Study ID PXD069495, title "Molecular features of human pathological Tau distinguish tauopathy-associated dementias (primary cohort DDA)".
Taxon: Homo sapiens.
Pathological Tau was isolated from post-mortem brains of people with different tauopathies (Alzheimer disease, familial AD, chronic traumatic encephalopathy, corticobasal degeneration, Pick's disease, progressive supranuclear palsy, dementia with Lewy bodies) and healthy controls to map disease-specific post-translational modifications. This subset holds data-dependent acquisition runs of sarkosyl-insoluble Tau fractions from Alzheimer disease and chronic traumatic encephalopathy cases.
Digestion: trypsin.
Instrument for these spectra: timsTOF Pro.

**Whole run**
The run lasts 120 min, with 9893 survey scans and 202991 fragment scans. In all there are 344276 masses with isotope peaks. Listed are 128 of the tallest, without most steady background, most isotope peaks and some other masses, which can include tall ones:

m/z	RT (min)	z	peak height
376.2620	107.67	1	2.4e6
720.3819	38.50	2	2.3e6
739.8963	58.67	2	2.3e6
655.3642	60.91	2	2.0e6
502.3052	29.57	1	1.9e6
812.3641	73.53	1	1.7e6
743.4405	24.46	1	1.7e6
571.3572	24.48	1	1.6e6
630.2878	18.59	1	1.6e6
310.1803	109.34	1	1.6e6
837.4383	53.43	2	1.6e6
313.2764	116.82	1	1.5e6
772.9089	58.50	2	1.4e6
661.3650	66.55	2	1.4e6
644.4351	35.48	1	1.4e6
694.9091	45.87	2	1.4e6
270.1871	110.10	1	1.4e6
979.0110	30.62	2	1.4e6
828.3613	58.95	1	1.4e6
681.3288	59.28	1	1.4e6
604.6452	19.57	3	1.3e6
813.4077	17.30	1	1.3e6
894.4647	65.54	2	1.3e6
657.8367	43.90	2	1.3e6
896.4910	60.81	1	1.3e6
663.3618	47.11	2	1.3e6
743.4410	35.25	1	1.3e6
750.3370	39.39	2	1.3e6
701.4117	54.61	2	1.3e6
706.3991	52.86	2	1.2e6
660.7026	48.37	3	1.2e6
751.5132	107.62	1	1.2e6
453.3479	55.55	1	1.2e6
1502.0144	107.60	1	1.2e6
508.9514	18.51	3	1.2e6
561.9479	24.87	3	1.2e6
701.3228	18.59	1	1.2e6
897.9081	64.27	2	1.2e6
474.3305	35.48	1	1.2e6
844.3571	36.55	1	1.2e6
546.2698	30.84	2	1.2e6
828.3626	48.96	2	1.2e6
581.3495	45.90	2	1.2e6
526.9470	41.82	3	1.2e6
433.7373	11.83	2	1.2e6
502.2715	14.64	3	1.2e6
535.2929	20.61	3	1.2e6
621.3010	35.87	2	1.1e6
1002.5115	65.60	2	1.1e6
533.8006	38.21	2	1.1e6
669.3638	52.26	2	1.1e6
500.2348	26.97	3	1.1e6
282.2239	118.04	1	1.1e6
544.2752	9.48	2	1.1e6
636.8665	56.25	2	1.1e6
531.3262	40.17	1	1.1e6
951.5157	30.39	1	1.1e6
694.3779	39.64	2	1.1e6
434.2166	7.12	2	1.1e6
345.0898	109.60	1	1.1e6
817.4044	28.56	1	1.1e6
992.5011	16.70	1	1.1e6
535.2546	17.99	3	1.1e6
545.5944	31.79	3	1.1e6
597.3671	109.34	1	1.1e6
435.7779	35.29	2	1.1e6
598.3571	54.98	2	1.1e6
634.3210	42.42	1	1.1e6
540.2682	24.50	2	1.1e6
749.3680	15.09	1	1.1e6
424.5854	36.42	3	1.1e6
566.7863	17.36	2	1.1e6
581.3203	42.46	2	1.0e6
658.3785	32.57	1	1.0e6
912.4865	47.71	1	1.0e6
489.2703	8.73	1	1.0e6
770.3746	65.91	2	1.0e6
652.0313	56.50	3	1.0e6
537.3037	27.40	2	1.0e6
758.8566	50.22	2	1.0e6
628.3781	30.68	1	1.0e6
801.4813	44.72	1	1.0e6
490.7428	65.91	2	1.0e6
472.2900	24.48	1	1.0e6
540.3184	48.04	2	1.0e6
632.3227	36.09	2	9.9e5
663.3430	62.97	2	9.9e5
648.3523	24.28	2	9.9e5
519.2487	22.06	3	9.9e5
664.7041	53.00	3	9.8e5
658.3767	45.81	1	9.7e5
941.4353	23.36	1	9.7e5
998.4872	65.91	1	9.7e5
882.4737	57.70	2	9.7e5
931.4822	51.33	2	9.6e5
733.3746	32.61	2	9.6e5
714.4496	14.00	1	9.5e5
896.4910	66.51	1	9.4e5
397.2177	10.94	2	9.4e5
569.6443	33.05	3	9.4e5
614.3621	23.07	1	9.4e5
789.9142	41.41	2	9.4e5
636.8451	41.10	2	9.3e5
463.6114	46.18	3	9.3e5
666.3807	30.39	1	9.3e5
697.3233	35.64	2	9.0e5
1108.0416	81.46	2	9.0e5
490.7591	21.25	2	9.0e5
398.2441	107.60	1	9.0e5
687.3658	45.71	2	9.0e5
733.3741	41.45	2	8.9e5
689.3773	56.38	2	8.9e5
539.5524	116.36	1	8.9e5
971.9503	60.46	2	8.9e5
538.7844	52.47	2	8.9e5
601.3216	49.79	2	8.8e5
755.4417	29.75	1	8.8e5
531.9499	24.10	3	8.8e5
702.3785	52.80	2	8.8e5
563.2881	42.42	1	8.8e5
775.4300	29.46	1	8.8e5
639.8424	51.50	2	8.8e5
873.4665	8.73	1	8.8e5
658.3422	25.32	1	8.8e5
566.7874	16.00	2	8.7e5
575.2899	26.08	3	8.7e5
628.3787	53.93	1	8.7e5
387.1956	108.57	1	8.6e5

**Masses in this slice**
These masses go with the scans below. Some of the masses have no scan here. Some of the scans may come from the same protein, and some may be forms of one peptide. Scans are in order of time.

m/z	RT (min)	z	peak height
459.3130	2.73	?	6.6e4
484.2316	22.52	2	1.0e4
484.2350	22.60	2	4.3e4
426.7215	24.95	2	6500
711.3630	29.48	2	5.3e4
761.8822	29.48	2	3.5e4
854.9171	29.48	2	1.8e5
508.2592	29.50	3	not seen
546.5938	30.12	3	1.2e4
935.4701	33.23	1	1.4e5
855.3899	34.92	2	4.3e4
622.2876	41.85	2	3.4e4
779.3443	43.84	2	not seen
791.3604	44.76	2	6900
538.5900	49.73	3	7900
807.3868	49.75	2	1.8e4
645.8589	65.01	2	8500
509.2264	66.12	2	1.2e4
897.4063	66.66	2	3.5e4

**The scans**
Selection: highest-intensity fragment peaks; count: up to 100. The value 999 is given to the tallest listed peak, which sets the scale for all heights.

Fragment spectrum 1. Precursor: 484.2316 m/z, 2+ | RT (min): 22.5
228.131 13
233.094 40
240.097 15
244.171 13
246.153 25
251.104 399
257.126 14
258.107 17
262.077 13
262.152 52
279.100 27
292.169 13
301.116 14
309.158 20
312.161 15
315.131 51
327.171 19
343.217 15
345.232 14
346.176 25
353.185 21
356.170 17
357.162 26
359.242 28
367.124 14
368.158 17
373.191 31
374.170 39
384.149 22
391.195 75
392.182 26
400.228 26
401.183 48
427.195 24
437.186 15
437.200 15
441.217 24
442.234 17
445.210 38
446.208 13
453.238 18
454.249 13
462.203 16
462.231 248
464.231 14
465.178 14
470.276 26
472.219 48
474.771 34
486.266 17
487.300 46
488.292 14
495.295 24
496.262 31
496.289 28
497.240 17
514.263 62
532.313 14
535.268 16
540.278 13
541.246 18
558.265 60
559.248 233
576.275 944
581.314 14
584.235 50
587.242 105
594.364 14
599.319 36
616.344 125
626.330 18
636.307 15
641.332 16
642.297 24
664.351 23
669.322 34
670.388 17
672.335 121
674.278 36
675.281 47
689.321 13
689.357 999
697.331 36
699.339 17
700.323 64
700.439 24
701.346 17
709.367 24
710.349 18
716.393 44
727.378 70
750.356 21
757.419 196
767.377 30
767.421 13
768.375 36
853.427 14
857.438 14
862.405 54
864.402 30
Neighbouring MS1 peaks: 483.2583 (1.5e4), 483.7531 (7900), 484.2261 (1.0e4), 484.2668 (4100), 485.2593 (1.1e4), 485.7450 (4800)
Ion assignments: {"262.152": "y2+", "391.195": "y3+", "462.231": "y4+", "576.275": "y5+", "689.357": "y6+", "279.100": "b2+", "392.182": "b3+", "445.210": "y4-NH3+", "558.265": "y5-H2O+", "672.335": "y6-NH3+", "374.170": "b3-H2O+", "559.248": "b5-H2O+", "251.104": "a2+", "315.131": "int. NAE"}
Peptide call: DYLNAESR - 0.98
From: Septin-7 (SEPTIN7, Q16181)

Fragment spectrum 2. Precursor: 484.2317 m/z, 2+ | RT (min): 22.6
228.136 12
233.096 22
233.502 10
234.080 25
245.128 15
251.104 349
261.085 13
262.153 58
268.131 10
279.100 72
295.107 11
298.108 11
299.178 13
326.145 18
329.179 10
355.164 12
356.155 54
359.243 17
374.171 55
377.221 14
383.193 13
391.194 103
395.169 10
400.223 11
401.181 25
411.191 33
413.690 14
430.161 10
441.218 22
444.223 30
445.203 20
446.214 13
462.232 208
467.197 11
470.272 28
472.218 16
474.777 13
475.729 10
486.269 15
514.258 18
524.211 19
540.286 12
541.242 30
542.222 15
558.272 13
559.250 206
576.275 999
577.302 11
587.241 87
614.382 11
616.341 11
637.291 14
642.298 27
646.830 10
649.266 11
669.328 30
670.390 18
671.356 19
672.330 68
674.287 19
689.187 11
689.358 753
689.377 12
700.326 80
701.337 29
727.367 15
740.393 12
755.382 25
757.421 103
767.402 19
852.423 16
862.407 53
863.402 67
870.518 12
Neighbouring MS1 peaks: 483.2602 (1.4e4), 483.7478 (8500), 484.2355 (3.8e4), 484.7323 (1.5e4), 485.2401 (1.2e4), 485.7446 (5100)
Same precursor as scan 1 and at about the same time. Shared peaks include scan 1's b2+, y2+, y3+, y4+, y5+ and y6+.
Ion assignments: {"262.153": "y2+", "391.194": "y3+", "462.232": "y4+", "576.275": "y5+", "689.358": "y6+", "852.423": "y7+", "279.100": "b2+", "245.128": "y2-NH3+", "444.223": "y4-H2O+", "445.203": "y4-NH3+", "671.356": "y6-H2O+", "672.330": "y6-NH3+", "261.085": "b2-H2O+", "374.171": "b3-H2O+", "559.250": "b5-H2O+", "251.104": "a2+", "228.136": "int. LN"}
Peptide call: DYLNAESR - 0.99
From: Septin-7 (SEPTIN7, Q16181)

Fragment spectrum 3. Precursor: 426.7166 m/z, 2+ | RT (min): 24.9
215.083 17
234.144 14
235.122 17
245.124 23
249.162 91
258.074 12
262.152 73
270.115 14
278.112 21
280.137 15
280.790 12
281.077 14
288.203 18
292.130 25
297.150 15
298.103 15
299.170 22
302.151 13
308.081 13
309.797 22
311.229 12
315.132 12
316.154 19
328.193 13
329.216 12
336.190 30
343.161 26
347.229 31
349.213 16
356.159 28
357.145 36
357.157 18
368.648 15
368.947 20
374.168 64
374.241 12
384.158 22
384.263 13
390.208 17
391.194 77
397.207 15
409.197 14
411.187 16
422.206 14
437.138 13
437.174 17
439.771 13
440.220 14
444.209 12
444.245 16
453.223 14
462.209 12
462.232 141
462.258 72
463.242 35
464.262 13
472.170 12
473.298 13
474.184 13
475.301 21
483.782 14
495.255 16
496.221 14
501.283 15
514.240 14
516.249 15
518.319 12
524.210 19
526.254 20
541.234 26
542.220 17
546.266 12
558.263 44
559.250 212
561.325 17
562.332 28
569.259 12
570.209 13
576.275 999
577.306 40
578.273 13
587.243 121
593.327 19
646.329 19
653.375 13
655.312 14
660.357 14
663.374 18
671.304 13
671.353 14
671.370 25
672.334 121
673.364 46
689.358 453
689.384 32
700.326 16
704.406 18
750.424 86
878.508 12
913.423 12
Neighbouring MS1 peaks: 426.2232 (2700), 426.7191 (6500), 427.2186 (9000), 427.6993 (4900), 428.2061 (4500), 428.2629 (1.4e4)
Relative to scan 1, this peptide measures about 115.03 Da lighter. Shared peaks include that scan's y2+, y5+ and y6+.
Ion assignments: {"262.152": "y2+", "576.275": "y5+", "689.358": "y6+", "391.194": "b3+", "462.232": "b4+", "245.124": "y2-NH3+", "558.263": "y5-H2O+", "559.250": "y5-NH3+", "671.353": "y6-H2O+", "672.334": "y6-NH3+", "374.168": "b3-NH3+", "249.162": "a2+", "299.170": "int. LNA", "315.132": "int. NAE"}
Peptide call: YLNAESR - 0.99
From: Septin-7 (SEPTIN7, Q16181)

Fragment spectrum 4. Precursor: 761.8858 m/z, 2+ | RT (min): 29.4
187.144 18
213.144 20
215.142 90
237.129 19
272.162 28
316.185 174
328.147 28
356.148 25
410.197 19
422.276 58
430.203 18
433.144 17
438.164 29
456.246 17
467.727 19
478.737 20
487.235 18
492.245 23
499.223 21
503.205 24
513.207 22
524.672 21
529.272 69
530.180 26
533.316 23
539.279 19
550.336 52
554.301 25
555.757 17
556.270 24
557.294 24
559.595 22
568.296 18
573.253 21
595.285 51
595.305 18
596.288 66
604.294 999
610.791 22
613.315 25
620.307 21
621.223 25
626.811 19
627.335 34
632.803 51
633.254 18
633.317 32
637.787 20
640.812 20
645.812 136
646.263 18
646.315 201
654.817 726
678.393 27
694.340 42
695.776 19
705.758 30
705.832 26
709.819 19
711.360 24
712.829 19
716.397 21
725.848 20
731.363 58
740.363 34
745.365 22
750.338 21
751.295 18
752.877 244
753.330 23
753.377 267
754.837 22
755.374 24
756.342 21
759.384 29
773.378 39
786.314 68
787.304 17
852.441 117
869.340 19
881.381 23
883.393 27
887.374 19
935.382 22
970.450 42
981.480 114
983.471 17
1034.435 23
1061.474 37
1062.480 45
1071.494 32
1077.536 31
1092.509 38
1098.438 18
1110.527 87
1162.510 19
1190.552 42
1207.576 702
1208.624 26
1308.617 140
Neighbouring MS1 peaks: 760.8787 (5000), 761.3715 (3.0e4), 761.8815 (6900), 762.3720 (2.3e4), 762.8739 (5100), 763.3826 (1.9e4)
Ion assignments: {"422.276": "y3+", "550.336": "y4+", "678.393": "y5+", "852.441": "y6+", "981.480": "y7+", "1110.527": "y8+", "1207.576": "y9+", "604.294": "y9++", "1308.617": "y10+", "654.817": "y10++", "711.360": "y11++", "215.142": "b2+", "316.185": "b3+", "533.316": "y4-NH3+", "1092.509": "y8-H2O+", "1190.552": "y9-NH3+", "595.285": "y9-H2O++", "645.812": "y10-H2O++", "187.144": "a2+", "752.877": "precursor-H2O++", "753.377": "precursor-NH3++", "356.148": "int. PEE", "786.314": "int. PEEC[Propionamide]QQ", "646.315": "y10-H2O++ M+1"}
Peptide call: TLTPEEC[Propionamide]QQFKK - 0.99
From: Septin-7 (SEPTIN7, Q16181)

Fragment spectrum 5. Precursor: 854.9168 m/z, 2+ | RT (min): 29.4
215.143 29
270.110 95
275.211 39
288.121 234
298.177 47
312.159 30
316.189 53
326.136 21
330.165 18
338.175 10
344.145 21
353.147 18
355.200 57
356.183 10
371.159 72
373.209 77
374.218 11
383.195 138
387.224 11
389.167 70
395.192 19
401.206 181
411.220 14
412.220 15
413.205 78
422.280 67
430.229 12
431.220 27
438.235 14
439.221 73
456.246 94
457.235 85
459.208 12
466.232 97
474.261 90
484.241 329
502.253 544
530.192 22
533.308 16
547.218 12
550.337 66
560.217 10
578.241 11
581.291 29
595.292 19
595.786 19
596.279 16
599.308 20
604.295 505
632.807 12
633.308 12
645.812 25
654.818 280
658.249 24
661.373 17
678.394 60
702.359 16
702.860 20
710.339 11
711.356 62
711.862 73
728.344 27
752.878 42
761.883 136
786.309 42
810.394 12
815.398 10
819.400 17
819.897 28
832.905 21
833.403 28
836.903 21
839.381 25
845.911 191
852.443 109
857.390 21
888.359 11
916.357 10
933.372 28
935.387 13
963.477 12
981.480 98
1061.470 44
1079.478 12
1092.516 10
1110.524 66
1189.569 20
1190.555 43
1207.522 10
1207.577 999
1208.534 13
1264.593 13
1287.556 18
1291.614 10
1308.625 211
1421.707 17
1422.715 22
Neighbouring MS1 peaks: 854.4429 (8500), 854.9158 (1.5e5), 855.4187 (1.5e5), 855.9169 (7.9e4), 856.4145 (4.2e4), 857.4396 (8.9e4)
Against scan 4, the neutral mass is about 186.06 Da heavier. The two peak together, so the shorter may have broken off the longer in the ion source. The peaks in common include scan 4's y6+, y7+, y8+, y9+, y9++, y10+, y10++ and y11++. Shifted by that mass: scan 4's b2+ to 401.206 (b4+ here), b3+ to 502.253 (b5+ here).
Ion assignments: {"275.211": "y2+", "422.280": "y3+", "550.337": "y4+", "678.394": "y5+", "852.443": "y6+", "981.480": "y7+", "1110.524": "y8+", "1207.577": "y9+", "604.295": "y9++", "1308.625": "y10+", "654.818": "y10++", "1421.707": "y11+", "711.356": "y11++", "761.883": "y12++", "819.400": "y13++", "288.121": "b3+", "401.206": "b4+", "502.253": "b5+", "599.308": "b6+", "728.344": "b7+", "857.390": "b8+", "1287.556": "b11+", "533.308": "y4-NH3+", "661.373": "y5-NH3+", "963.477": "y7-H2O+", "1092.516": "y8-H2O+", "1189.569": "y9-H2O+", "1190.555": "y9-NH3+", "595.292": "y9-H2O++", "595.786": "y9-NH3++", "1291.614": "y10-NH3+", "645.812": "y10-H2O++", "702.359": "y11-H2O++", "752.878": "y12-H2O++", "810.394": "y13-H2O++", "270.110": "b3-H2O+", "383.195": "b4-H2O+", "484.241": "b5-H2O+", "581.291": "b6-H2O+", "710.339": "b7-H2O+", "839.381": "b8-H2O+", "373.209": "a4+", "845.911": "precursor-H2O++", "298.177": "int. TLT-H2O", "312.159": "int. DTL-H2O", "316.189": "int. TLT", "330.165": "int. DTL", "530.192": "int. PEEC[Propionamide]", "560.217": "int. EC[Propionamide]QQ", "578.241": "int. C[Propionamide]QQF", "658.249": "int. PEEC[Propionamide]Q", "786.309": "int. PEEC[Propionamide]QQ", "702.860": "y11-H2O++ M+1", "711.862": "y11++ M+1", "819.897": "y13++ M+1", "1422.715": "y11+ M+1"}
Peptide call: ADTLTPEEC[Propionamide]QQFKK - 0.99
From: Septin-7 (SEPTIN7, Q16181)

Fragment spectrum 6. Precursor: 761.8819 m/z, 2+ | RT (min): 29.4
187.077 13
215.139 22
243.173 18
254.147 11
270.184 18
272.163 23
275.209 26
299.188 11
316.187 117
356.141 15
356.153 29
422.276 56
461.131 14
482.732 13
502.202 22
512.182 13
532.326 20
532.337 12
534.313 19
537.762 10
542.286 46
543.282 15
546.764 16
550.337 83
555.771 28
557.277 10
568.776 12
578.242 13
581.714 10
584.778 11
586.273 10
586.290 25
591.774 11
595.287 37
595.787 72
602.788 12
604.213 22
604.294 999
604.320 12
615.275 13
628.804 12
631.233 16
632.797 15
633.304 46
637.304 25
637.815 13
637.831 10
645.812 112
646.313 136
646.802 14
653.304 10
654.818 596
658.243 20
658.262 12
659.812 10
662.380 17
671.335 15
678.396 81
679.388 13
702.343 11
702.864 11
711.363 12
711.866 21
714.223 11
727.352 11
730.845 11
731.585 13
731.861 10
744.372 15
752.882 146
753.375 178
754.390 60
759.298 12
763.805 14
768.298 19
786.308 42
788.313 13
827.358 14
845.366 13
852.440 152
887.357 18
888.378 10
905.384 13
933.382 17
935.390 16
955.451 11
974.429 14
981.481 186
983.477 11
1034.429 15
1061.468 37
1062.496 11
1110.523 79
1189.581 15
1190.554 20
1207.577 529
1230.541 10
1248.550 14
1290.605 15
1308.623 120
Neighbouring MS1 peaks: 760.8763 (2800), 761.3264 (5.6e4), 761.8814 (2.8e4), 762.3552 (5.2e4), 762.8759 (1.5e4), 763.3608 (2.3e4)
Same precursor as scan 4 and at about the same time. Shared peaks include scan 4's y6+, y7+, y8+, y9+, y9++, y10+, y10++ and y11++.
Ion assignments: {"275.209": "y2+", "422.276": "y3+", "550.337": "y4+", "678.396": "y5+", "852.440": "y6+", "981.481": "y7+", "1110.523": "y8+", "555.771": "y8++", "1207.577": "y9+", "604.294": "y9++", "1308.623": "y10+", "654.818": "y10++", "711.363": "y11++", "215.139": "b2+", "316.187": "b3+", "542.286": "b5+", "671.335": "b6+", "845.366": "b7+", "1248.550": "b10+", "532.326": "y4-H2O+", "482.732": "y7-NH3++", "546.764": "y8-H2O++", "1189.581": "y9-H2O+", "1190.554": "y9-NH3+", "595.287": "y9-H2O++", "595.787": "y9-NH3++", "1290.605": "y10-H2O+", "645.812": "y10-H2O++", "646.313": "y10-NH3++", "702.343": "y11-H2O++", "653.304": "b6-H2O+", "827.358": "b7-H2O+", "1230.541": "b10-H2O+", "752.882": "precursor-H2O++", "753.375": "precursor-NH3++", "578.242": "int. C[Propionamide]QQF", "786.308": "int. PEEC[Propionamide]QQ"}
Peptide call: TLTPEEC[Propionamide]QQFKK - 0.99
From: Septin-7 (SEPTIN7, Q16181)

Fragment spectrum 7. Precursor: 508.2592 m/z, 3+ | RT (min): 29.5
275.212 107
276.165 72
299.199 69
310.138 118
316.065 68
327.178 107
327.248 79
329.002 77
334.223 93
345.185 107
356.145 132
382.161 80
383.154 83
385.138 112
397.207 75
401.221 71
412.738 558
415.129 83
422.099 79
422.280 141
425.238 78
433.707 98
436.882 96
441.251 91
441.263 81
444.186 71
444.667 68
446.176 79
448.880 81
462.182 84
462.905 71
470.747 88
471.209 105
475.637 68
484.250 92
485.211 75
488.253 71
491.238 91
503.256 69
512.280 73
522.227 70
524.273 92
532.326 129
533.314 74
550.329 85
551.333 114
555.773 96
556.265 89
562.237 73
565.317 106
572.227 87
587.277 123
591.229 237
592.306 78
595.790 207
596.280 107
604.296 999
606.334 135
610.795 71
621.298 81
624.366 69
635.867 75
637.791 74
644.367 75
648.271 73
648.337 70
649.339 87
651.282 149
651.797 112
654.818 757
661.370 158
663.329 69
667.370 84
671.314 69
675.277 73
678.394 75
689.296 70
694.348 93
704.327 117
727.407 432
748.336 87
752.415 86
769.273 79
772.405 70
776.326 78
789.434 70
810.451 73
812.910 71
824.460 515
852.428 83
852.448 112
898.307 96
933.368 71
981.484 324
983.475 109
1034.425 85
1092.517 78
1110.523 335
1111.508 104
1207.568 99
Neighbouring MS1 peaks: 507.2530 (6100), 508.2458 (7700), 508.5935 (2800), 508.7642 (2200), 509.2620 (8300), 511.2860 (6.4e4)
Same neutral mass as scan 4, at another charge and at about the same time. Shared peaks include scan 4's y4+, y5+, y6+, y7+, y8+, y9+, y9++ and y10++.
Ion assignments: {"275.212": "y2+", "422.280": "y3+", "550.329": "y4+", "678.394": "y5+", "852.448": "y6+", "981.484": "y7+", "491.238": "y7++", "1110.523": "y8+", "555.773": "y8++", "1207.568": "y9+", "604.296": "y9++", "654.818": "y10++", "436.882": "y10+++", "671.314": "b6+", "532.326": "y4-H2O+", "533.314": "y4-NH3+", "661.370": "y5-NH3+", "1092.517": "y8-H2O+", "595.790": "y9-NH3++", "524.273": "b5-H2O+", "356.145": "int. PEE"}
Peptide call: TLTPEEC[Propionamide]QQFKK - 0.99
From: Septin-7 (SEPTIN7, Q16181)

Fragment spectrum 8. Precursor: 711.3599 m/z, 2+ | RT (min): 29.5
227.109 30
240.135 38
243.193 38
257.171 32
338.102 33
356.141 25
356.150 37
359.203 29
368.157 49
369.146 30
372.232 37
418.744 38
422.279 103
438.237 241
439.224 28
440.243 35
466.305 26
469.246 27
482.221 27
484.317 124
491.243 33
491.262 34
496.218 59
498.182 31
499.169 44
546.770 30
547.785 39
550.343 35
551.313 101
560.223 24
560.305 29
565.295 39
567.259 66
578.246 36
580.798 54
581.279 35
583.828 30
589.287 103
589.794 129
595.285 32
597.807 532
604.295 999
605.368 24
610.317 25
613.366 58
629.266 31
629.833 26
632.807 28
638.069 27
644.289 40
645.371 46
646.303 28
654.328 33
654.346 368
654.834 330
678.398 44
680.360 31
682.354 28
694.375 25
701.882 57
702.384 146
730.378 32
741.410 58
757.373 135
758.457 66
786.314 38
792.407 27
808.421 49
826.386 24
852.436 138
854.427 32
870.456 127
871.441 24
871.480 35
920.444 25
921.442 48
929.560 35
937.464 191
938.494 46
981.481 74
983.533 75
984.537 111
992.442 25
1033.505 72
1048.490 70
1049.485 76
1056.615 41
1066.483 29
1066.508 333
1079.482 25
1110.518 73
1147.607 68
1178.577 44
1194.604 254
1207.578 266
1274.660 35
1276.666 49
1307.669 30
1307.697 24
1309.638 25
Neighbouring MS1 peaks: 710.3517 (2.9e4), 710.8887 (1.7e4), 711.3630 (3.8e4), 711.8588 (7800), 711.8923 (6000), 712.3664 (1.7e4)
Compared with scan 6, this peptide measures about 101.04 Da lighter. The two peak together, so the shorter may have broken off the longer in the ion source. Recurring here: scan 6's y3+, y4+, y5+, y6+, y7+, y8+, y9+ and y9++.
Ion assignments: {"422.279": "y3+", "550.343": "y4+", "678.398": "y5+", "852.436": "y6+", "981.481": "y7+", "491.243": "y7++", "1110.518": "y8+", "1207.578": "y9+", "604.295": "y9++", "546.770": "y8-H2O++", "595.285": "y9-H2O++", "646.303": "y10-NH3++", "786.314": "int. PEEC[Propionamide]QQ"}
Peptide call: LTPEEC[Propionamide]QQFKK - 0.99
From: Septin-7 (SEPTIN7, Q16181)

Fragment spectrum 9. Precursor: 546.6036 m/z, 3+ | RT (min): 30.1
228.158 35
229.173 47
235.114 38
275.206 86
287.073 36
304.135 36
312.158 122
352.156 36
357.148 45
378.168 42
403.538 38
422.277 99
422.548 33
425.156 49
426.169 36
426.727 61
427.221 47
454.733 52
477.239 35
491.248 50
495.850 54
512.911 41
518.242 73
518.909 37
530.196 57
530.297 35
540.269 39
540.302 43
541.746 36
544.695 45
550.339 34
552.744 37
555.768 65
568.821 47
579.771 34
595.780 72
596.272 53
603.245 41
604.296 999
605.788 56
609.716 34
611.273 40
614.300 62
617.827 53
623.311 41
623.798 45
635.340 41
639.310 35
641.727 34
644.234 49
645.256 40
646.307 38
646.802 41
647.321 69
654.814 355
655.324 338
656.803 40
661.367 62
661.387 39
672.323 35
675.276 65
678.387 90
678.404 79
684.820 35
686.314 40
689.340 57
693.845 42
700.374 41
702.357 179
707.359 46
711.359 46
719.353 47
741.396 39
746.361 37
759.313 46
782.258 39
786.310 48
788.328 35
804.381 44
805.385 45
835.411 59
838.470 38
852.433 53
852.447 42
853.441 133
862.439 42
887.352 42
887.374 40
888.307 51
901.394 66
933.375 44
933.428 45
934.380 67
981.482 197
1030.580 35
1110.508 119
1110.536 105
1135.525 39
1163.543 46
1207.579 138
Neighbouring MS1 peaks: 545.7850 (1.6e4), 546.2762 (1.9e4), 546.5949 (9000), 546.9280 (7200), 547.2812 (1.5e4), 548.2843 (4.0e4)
Against scan 5, the neutral mass is about 71.03 Da lighter. Shared peaks include scan 5's y5+, y6+, y7+, y8+, y9+, y9++, y10++ and y11++.
Ion assignments: {"275.206": "y2+", "422.277": "y3+", "550.339": "y4+", "678.387": "y5+", "852.433": "y6+", "426.727": "y6++", "981.482": "y7+", "491.248": "y7++", "1110.536": "y8+", "555.768": "y8++", "1207.579": "y9+", "604.296": "y9++", "654.814": "y10++", "711.359": "y11++", "661.367": "y5-NH3+", "835.411": "y6-NH3+", "595.780": "y9-NH3++", "646.307": "y10-NH3++", "702.357": "y11-H2O++", "312.158": "b3-H2O+", "639.310": "b6-H2O+", "530.196": "int. PEEC[Propionamide]", "786.310": "int. PEEC[Propionamide]QQ", "646.802": "y10-NH3++ M+1"}
Peptide call: DTLTPEEC[Propionamide]QQFKK - 0.99
From: Septin-7 (SEPTIN7, Q16181)

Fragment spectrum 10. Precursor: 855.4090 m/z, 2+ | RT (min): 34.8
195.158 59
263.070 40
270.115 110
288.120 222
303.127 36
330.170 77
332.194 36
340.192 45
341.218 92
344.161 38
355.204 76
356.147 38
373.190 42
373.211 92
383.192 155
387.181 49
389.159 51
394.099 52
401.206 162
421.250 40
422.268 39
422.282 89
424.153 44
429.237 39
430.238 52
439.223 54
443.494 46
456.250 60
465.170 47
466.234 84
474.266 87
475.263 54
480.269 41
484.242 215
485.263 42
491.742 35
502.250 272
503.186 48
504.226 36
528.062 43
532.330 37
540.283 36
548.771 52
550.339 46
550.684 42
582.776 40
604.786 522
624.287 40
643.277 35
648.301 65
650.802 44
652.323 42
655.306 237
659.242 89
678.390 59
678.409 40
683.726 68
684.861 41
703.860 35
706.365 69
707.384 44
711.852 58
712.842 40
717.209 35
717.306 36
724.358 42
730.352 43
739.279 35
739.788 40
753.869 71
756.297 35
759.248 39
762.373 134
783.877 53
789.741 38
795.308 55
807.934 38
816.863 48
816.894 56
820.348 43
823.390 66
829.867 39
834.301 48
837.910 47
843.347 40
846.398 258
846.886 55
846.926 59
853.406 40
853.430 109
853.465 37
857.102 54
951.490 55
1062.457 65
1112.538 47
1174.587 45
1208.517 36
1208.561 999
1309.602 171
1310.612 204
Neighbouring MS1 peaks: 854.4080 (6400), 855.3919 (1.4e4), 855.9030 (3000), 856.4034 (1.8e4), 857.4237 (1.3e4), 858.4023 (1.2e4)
Relative to scan 5, this peptide measures about 0.98 Da heavier. The peaks in common include that scan's b3+, b4+, b5+, y3+ and y4+. Shifted by that mass, divided by the ion's charge: that scan's y6+ to 853.430, y9+ to 1208.561, y9++ to 604.786, y10+ to 1309.602, y10++ to 655.306.
Ion assignments: {"422.282": "y3+", "550.339": "y4+", "853.430": "y6+", "491.742": "y7++", "1208.561": "y9+", "604.786": "y9++", "1309.602": "y10+", "655.306": "y10++", "711.852": "y11++", "762.373": "y12++", "288.120": "b3+", "401.206": "b4+", "502.250": "b5+", "532.330": "y4-H2O+", "753.869": "y12-NH3++", "383.192": "b4-H2O+", "484.242": "b5-H2O+", "373.211": "a4+", "846.398": "precursor-H2O++", "846.886": "precursor-NH3++", "330.170": "int. DTL", "356.147": "int. PEE", "1310.612": "y10+ M+1"}
Peptide call: ADTLTPEEC[Propionamide]Q[Deamidated]QFKK - 0.95
From: Septin-7 (SEPTIN7, Q16181)

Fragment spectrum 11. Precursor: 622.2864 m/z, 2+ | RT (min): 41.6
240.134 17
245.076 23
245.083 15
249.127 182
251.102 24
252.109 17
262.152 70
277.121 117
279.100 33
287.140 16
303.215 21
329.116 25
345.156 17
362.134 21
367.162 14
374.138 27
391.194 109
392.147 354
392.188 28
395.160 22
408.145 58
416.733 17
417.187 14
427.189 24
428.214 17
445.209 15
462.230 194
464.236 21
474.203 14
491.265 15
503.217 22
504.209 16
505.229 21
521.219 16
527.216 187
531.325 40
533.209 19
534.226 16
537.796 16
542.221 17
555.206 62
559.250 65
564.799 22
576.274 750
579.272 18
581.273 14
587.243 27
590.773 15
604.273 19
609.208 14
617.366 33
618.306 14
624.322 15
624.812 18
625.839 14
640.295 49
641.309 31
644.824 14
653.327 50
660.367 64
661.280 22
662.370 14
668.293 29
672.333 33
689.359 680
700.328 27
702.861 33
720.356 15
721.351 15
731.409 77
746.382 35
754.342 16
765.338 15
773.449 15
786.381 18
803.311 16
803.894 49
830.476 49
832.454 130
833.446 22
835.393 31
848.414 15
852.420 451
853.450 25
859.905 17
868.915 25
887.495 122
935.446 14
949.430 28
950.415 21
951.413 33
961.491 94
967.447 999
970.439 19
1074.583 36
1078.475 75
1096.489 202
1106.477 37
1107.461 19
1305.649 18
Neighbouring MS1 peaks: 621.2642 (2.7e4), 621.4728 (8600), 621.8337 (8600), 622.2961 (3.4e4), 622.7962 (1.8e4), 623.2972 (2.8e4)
Relative to scan 2, the neutral mass is about 276.11 Da heavier. Shared peaks include that scan's y2+, y3+, y4+, y5+, y6+ and y7+. Shifted by that mass: that scan's b2+ to 555.206 (b4+ here).
Ion assignments: {"262.152": "y2+", "391.194": "y3+", "462.230": "y4+", "576.274": "y5+", "689.359": "y6+", "852.420": "y7+", "967.447": "y8+", "1096.489": "y9+", "277.121": "b2+", "392.147": "b3+", "555.206": "b4+", "668.293": "b5+", "445.209": "y4-NH3+", "559.250": "y5-NH3+", "672.333": "y6-NH3+", "835.393": "y7-NH3+", "949.430": "y8-H2O+", "950.415": "y8-NH3+", "1078.475": "y9-H2O+", "374.138": "b3-H2O+", "249.127": "a2+", "527.216": "a4+", "640.295": "a5+", "245.076": "int. ED", "428.214": "int. LNAE"}
Peptide call: FEDYLNAESR - 0.99
From: Septin-7 (SEPTIN7, Q16181)
Probable second peptide in the scan: MEDSVGC[Propionamide]LETAEEVKR [z=3] - y2+ 303.215, y4+ 531.325, y5+ 660.367, y6+ 731.409, y7+ 832.454, y8+ 961.491, y9+ 1074.583, y11+ 1305.649

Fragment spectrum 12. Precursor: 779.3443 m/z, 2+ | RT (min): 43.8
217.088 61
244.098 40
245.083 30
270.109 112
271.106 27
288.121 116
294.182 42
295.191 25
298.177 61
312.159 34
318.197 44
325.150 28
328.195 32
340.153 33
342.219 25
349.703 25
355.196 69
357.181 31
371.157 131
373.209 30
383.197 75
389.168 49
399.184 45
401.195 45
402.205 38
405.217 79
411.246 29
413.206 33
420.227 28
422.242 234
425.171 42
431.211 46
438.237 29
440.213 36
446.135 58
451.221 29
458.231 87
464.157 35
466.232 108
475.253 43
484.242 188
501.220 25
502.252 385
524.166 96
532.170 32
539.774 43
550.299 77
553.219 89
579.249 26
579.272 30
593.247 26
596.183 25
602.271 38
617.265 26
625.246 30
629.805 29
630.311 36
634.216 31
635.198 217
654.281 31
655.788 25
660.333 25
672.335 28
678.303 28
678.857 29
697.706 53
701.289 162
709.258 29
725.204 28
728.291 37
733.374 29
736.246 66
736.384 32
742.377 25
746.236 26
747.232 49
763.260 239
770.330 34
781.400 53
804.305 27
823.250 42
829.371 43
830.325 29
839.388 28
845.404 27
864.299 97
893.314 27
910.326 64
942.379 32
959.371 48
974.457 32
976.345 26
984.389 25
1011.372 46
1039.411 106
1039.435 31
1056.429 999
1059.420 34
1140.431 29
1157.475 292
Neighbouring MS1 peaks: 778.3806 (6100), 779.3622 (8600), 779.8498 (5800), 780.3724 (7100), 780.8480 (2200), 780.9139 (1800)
Against scan 5, the neutral mass is about 151.14 Da lighter. Recurring here: scan 5's b3+, b4+ and b5+. Shifted by that mass: scan 5's y6+ to 701.289 (y5+ here), y7+ to 830.325 (y6+ here), y8+ to 959.371 (y7+ here), y9+ to 1056.429 (y8+ here), y10+ to 1157.475 (y9+ here).
Ion assignments: {"294.182": "y2+", "422.242": "y3+", "550.299": "y4+", "701.289": "y5+", "830.325": "y6+", "959.371": "y7+", "1056.429": "y8+", "1157.475": "y9+", "579.249": "y9++", "288.121": "b3+", "401.195": "b4+", "502.252": "b5+", "405.217": "y3-NH3+", "1039.411": "y8-NH3+", "1140.431": "y9-NH3+", "270.109": "b3-H2O+", "383.197": "b4-H2O+", "484.242": "b5-H2O+", "839.388": "b8-H2O+", "373.209": "a4+", "770.330": "precursor-H2O++", "431.211": "int. DTLT", "635.198": "int. PEEC[Trioxidation]Q", "763.260": "int. PEEC[Trioxidation]QQ"}
Peptide call: ADTLTPEEC[Trioxidation]QQFK - 0.90
From: Septin-7 (SEPTIN7, Q16181)

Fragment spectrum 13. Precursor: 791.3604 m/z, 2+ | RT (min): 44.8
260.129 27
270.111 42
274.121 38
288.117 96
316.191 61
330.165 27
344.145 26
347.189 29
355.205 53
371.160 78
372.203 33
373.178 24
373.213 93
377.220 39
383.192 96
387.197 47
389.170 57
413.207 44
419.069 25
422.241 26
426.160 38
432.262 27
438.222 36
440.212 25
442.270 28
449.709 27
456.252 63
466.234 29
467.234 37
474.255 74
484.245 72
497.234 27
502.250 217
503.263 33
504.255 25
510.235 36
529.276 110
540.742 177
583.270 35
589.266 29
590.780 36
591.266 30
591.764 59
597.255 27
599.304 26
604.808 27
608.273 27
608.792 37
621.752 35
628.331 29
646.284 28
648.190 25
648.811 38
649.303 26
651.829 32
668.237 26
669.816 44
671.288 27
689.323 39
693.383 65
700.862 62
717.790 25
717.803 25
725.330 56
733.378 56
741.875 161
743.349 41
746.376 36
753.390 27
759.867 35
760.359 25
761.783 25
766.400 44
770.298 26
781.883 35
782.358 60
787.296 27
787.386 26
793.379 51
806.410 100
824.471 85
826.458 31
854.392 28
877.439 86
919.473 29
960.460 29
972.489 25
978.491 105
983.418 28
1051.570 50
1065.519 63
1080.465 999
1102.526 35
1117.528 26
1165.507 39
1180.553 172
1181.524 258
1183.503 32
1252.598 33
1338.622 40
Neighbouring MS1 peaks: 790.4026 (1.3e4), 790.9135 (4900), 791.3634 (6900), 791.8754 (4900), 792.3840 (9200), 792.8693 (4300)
Against scan 10, the neutral mass is about 128.10 Da lighter. Recurring here: that scan's b3+ and b5+. Shifted by that mass, divided by the ion's charge: scan 10's y4+ to 422.241 (y3+ here), y6+ to 725.330 (y5+ here), y9+ to 1080.465 (y8+ here), y9++ to 540.742 (y8++ here), y10+ to 1181.524 (y9+ here).
Ion assignments: {"422.241": "y3+", "725.330": "y5+", "983.418": "y7+", "1080.465": "y8+", "540.742": "y8++", "1181.524": "y9+", "591.266": "y9++", "288.117": "b3+", "502.250": "b5+", "599.304": "b6+", "689.323": "y11-H2O++", "270.111": "b3-H2O+", "383.192": "b4-H2O+", "484.245": "b5-H2O+", "260.129": "a3+", "474.255": "a5+", "782.358": "precursor-H2O++", "330.165": "int. DTL", "787.296": "int. PEEC[Propionamide]Q[Deamidated]Q"}
Peptide call: ADTLTPEEC[Propionamide]Q[Deamidated]QFK - 0.90 / ADTLTPEEC[Propionamide]QQ[Deamidated]FK - 0.05
The peaks do not settle the modification site.
From: Septin-7 (SEPTIN7, Q16181)

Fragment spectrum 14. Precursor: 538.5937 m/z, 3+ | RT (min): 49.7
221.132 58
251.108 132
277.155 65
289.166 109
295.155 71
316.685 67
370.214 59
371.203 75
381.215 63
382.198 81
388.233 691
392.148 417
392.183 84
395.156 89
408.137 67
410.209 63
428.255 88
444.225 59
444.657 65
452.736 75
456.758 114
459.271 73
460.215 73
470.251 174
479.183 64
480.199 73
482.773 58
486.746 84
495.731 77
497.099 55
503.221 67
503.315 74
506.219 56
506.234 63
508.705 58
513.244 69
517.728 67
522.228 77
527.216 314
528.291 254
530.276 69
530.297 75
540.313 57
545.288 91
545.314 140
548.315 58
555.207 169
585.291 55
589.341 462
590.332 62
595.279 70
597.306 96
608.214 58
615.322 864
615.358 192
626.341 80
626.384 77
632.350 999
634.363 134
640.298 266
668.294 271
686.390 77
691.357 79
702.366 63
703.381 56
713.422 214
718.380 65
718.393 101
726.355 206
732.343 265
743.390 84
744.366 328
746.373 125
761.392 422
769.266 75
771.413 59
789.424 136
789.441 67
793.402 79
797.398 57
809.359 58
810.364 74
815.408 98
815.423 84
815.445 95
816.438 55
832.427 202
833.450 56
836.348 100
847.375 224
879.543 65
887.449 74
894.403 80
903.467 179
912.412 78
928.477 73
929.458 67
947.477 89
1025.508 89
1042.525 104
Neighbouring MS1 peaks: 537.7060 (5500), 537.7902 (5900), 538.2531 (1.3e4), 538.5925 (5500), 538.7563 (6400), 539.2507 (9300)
Compared with scan 11, the neutral mass is about 370.20 Da heavier. Shared peaks include that scan's b3+, b4+ and b5+. Shifted by that mass: that scan's y2+ to 632.350 (y5+ here), y3+ to 761.392 (y6+ here), y4+ to 832.427 (y7+ here).
Ion assignments: {"289.166": "y2+", "388.233": "y3+", "545.314": "y4+", "632.350": "y5+", "761.392": "y6+", "832.427": "y7+", "530.276": "y9++", "392.148": "b3+", "555.207": "b4+", "668.294": "b5+", "371.203": "y3-NH3+", "528.291": "y4-NH3+", "615.322": "y5-NH3+", "743.390": "y6-H2O+", "744.366": "y6-NH3+", "815.408": "y7-NH3+", "928.477": "y8-H2O+", "929.458": "y8-NH3+", "1042.525": "y9-NH3+", "836.348": "b7-NH3+", "527.216": "a4+", "640.298": "a5+", "277.155": "int. YL", "392.183": "int. DYL"}
Peptide call: FEDYLNAESR[Deamidated]VNR - 0.90
From: Septin-7 (SEPTIN7, Q16181)

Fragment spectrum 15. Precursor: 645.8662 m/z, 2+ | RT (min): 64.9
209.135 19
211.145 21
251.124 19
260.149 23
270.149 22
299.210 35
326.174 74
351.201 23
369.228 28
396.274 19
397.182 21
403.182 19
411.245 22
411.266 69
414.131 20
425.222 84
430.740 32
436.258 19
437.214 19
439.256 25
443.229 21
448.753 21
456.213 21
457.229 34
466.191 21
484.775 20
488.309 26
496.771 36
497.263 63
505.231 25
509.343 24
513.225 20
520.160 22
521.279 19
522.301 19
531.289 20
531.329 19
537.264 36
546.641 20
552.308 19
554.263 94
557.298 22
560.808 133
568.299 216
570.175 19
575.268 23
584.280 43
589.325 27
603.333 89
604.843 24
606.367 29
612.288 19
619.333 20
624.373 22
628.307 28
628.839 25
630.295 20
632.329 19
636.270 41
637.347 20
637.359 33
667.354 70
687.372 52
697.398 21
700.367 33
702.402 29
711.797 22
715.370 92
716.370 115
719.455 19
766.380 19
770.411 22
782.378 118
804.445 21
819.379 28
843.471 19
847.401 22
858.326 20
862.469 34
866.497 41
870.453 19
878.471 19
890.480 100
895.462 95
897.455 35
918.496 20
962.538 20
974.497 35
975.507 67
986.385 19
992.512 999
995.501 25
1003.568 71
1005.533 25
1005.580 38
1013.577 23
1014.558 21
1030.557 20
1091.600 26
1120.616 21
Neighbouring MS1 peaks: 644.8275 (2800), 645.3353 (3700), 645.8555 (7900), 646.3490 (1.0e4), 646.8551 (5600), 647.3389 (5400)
Ion assignments: {"425.222": "y3+", "554.263": "y4+", "667.354": "y5+", "782.378": "y6+", "895.462": "y7+", "992.512": "y8+", "1120.616": "y9+", "560.808": "y9++", "299.210": "b3+", "509.343": "b5+", "624.373": "b6+", "369.228": "b7++", "866.497": "b8+", "1013.577": "b9+", "974.497": "y8-H2O+", "606.367": "b6-H2O+", "719.455": "b7-H2O+", "637.347": "precursor-NH3++", "211.145": "int. PL", "326.174": "int. PLD", "439.256": "int. PLDI", "505.231": "int. DIEF", "568.299": "int. PLDIE", "715.370": "int. PLDIEF"}
Peptide call: GLKPLDIEFMK - 0.99
From: Septin-7 (SEPTIN7, Q16181)

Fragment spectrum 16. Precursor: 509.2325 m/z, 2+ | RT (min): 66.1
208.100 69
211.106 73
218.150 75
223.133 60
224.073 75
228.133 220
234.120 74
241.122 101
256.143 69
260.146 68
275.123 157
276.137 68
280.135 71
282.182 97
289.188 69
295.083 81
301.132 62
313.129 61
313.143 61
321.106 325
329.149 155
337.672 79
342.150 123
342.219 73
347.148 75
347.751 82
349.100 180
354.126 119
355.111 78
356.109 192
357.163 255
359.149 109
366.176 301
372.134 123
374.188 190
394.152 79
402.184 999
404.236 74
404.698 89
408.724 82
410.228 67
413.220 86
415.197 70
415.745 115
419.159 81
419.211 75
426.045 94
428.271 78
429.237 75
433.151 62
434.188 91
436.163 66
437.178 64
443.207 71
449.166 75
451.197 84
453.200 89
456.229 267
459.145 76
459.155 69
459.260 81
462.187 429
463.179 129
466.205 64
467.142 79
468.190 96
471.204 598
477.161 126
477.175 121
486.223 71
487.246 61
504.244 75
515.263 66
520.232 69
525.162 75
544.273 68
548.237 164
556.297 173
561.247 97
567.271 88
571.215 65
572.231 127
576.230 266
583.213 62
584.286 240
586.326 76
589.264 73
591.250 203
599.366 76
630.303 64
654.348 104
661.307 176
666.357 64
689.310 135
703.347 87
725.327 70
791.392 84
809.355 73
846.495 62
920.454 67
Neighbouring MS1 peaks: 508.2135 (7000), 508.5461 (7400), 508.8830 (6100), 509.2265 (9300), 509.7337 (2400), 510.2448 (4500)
Ion assignments: {"329.149": "y2+", "228.133": "b2+", "402.184": "b3+", "576.230": "b4+", "689.310": "b5+", "211.106": "b2-NH3+", "374.188": "a3+"}
Peptide call: VQC[Propionamide]C[Propionamide]LYF - 0.65
From: Septin-7 (SEPTIN7, Q16181), if the peptide is right

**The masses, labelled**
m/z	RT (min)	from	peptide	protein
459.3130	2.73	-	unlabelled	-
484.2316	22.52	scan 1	DYLNAESR	SEPTIN7
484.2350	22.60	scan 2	DYLNAESR	SEPTIN7
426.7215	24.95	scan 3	YLNAESR	SEPTIN7
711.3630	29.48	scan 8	LTPEEC[Propionamide]QQFKK	SEPTIN7
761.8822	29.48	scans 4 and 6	TLTPEEC[Propionamide]QQFKK	SEPTIN7
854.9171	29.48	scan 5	ADTLTPEEC[Propionamide]QQFKK	SEPTIN7
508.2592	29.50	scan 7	TLTPEEC[Propionamide]QQFKK	SEPTIN7
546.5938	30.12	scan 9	DTLTPEEC[Propionamide]QQFKK	SEPTIN7
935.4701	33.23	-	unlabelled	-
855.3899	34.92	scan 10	ADTLTPEEC[Propionamide]Q[Deamidated]QFKK	SEPTIN7
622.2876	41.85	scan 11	FEDYLNAESR	SEPTIN7
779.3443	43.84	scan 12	ADTLTPEEC[Trioxidation]QQFK	SEPTIN7
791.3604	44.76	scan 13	ADTLTPEEC[Propionamide]Q[Deamidated]QFK (site uncertain)	SEPTIN7
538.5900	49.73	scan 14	FEDYLNAESR[Deamidated]VNR	SEPTIN7
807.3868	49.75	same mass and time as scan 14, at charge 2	FEDYLNAESR[Deamidated]VNR	SEPTIN7
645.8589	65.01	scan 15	GLKPLDIEFMK	SEPTIN7
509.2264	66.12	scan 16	VQC[Propionamide]C[Propionamide]LYF (uncertain)	SEPTIN7, if the peptide is right
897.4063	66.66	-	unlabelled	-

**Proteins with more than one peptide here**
- Scans 1, 2, 3, 4, 5, 6, 7, 8, 9, 10, 11, 12, 13, 14 and 15: 10 peptides of Septin-7 (SEPTIN7, Q16181). These scans cover residues 138-150, 171-181 and 196-209 of its 437 residues. Scan 16 may belong here too.